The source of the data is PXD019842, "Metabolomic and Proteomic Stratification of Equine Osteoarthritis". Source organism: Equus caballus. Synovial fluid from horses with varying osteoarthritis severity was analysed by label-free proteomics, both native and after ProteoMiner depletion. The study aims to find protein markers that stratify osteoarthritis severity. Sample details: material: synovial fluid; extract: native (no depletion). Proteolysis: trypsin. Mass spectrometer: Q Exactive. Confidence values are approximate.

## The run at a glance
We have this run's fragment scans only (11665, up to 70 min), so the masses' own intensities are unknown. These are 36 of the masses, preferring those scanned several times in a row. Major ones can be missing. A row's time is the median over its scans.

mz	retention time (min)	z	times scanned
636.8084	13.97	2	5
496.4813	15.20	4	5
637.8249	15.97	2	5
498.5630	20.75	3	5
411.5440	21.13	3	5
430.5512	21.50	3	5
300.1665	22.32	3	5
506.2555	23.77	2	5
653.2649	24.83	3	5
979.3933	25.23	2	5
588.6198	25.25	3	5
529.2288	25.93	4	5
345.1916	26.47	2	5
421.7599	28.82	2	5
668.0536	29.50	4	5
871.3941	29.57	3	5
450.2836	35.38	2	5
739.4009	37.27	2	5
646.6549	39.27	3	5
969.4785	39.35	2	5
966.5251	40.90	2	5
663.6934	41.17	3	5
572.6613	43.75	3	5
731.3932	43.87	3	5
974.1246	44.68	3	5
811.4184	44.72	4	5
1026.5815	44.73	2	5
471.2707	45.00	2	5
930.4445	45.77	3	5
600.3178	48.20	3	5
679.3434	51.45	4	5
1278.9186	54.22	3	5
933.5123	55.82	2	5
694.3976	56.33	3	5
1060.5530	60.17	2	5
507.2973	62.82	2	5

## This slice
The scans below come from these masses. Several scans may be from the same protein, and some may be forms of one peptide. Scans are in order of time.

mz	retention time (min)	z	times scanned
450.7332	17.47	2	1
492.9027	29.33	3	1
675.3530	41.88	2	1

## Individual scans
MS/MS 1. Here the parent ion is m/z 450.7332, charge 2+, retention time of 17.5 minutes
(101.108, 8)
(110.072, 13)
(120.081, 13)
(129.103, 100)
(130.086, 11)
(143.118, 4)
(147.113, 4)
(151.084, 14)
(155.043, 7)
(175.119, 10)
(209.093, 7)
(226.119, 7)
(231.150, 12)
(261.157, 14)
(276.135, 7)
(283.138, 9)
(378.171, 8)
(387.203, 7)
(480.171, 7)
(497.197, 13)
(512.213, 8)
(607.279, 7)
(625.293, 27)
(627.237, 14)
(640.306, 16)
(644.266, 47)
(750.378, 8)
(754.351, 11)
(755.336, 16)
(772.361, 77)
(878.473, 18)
Peak assignments:
147.113 y1 +K
261.157 y2 +N
625.293 y5 +QVD(na)
772.361 y6 +F
640.306 b5
754.351 b6 +N
129.103 y1-H2O
130.086 y1-NH3
607.279 y5-H2O
755.336 y6-NH3
378.171 y6-NH3^2+
387.203 b3-NH3
101.108 a1
276.135 FQ internal
512.213 FQVD(na) internal
120.081 Imm-F
Best match: KFQVDNK plus a sodium ion in place of a proton (+21.982 Da), site not determined
Match probability: 90%

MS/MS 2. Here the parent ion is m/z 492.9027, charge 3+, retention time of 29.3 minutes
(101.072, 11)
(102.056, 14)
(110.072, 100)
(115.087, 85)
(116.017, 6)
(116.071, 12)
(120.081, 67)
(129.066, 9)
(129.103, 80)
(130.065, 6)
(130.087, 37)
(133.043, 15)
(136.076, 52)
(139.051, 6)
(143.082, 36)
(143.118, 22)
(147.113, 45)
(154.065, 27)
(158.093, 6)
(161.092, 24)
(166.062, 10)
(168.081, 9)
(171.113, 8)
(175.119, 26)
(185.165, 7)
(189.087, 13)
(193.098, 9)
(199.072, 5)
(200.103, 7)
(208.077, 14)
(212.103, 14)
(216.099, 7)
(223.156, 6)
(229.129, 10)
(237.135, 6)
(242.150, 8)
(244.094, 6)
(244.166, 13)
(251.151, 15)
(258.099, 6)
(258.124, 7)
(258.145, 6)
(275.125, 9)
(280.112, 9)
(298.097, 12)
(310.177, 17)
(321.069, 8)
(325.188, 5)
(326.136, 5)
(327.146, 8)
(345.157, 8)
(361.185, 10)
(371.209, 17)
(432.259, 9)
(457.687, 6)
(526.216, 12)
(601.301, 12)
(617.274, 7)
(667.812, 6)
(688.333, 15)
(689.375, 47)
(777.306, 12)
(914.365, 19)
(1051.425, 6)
Peak assignments:
147.113 y1 +K
310.177 y2 +Y
229.129 y3^2+ +F
617.274 y4 +C(cam)
777.306 y5 +C(cam)
914.365 y6 +H
457.687 y6^2+
1051.425 y7 +H
526.216 y7^2+
667.812 y10^2+ +GLL
143.082 b2 +AA
200.103 b3 +G
129.103 y1-H2O
130.087 y1-NH3
115.087 a2
101.072 AG-CO internal
129.066 AG internal
143.118 GL-CO internal
171.113 GL internal
223.156 LH-CO internal
242.150 AGL internal
251.151 LH internal
275.125 HH internal
298.097 HC(cam) internal
321.069 C(cam)C(cam) internal
110.072 Imm-H
120.081 Imm-F
133.043 Imm-C(cam)
136.076 Imm-Y
Best match: AAGLLHHC(cam)C(cam)FYK
Match probability: 99%

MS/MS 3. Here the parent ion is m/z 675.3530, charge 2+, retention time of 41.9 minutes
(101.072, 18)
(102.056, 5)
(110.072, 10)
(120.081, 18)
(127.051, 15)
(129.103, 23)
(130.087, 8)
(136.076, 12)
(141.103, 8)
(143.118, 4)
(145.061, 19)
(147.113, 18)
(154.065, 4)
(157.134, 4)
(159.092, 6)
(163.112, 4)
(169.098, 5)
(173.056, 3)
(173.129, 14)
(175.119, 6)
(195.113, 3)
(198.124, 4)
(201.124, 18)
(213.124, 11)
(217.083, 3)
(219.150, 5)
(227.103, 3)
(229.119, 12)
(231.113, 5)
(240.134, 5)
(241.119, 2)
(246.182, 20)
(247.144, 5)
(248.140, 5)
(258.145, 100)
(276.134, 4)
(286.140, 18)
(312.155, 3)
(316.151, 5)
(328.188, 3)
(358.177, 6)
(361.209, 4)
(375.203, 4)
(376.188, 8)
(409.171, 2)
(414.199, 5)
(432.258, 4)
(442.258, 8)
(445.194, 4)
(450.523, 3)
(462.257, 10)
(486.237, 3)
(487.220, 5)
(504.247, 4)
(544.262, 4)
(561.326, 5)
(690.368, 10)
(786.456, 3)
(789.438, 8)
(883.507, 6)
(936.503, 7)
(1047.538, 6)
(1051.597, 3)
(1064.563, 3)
Peak assignments:
147.113 y1 +K
246.182 y2 +V
361.209 y3 +D
462.257 y4 +T
561.326 y5 +V
690.368 y6 +E
789.438 y7 +V
936.503 y8 +F
1064.563 y9 +Q
173.056 b1 +(cam)-D
286.140 b2 +L
414.199 b3 +Q
129.103 y1-H2O
130.087 y1-NH3
1047.538 y9-NH3
145.061 a1
258.145 a2
173.129 VT-CO internal
201.124 VT internal
217.083 TD internal
219.150 FV-CO internal
229.119 VE internal
247.144 FV internal
248.140 QF-CO internal
276.134 QF internal
316.151 VTD internal
328.188 VEV internal
358.177 FVE-H2O internal
375.203 QFV internal
376.188 FVE internal
445.194 EVTD internal
504.247 QFVE internal
101.072 Imm-Q
102.056 Imm-E
120.081 Imm-F
Best match: (cam)-DLQFVEVTDVK
Match probability: 80%
Also possible: D(cam)LQFVEVTDVK - 10%
The site of the modification is ambiguous.

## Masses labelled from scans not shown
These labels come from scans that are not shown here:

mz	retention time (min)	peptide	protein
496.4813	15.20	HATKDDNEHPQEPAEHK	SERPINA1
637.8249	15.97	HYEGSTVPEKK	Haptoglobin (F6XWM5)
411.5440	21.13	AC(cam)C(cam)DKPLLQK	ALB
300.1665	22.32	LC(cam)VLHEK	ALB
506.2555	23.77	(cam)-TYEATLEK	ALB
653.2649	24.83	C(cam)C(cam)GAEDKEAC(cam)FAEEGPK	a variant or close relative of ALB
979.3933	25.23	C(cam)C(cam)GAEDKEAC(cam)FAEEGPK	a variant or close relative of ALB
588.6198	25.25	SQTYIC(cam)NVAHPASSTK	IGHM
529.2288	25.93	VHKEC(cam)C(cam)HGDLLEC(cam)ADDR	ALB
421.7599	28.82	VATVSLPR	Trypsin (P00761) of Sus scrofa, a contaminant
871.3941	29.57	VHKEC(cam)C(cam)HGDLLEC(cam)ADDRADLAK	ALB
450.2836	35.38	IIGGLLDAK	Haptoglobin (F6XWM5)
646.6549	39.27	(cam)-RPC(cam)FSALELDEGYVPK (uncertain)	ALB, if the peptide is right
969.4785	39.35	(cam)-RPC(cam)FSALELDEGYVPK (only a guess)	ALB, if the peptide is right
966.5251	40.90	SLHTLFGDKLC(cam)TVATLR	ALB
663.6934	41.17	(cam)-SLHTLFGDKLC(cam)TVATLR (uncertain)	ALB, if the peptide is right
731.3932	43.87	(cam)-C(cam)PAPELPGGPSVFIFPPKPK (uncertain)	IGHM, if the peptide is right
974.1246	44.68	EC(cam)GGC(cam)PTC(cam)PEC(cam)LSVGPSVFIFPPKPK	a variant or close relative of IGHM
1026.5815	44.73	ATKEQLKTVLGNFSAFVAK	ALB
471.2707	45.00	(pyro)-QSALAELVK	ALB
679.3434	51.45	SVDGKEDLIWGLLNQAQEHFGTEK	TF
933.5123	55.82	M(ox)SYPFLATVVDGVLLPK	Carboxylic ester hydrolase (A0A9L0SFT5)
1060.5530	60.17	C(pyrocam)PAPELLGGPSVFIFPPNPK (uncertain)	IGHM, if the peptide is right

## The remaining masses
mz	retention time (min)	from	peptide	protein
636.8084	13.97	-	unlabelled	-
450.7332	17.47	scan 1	KFQVDNK with a sodium ion in place of a proton (+21.982 Da) (unlocalised)	A2M
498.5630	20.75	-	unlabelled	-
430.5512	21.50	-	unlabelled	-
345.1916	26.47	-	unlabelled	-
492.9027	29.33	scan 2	AAGLLHHC(cam)C(cam)FYK	G6PC1
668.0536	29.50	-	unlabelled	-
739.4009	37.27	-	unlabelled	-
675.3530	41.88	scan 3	(cam)-DLQFVEVTDVK (site uncertain)	FN1
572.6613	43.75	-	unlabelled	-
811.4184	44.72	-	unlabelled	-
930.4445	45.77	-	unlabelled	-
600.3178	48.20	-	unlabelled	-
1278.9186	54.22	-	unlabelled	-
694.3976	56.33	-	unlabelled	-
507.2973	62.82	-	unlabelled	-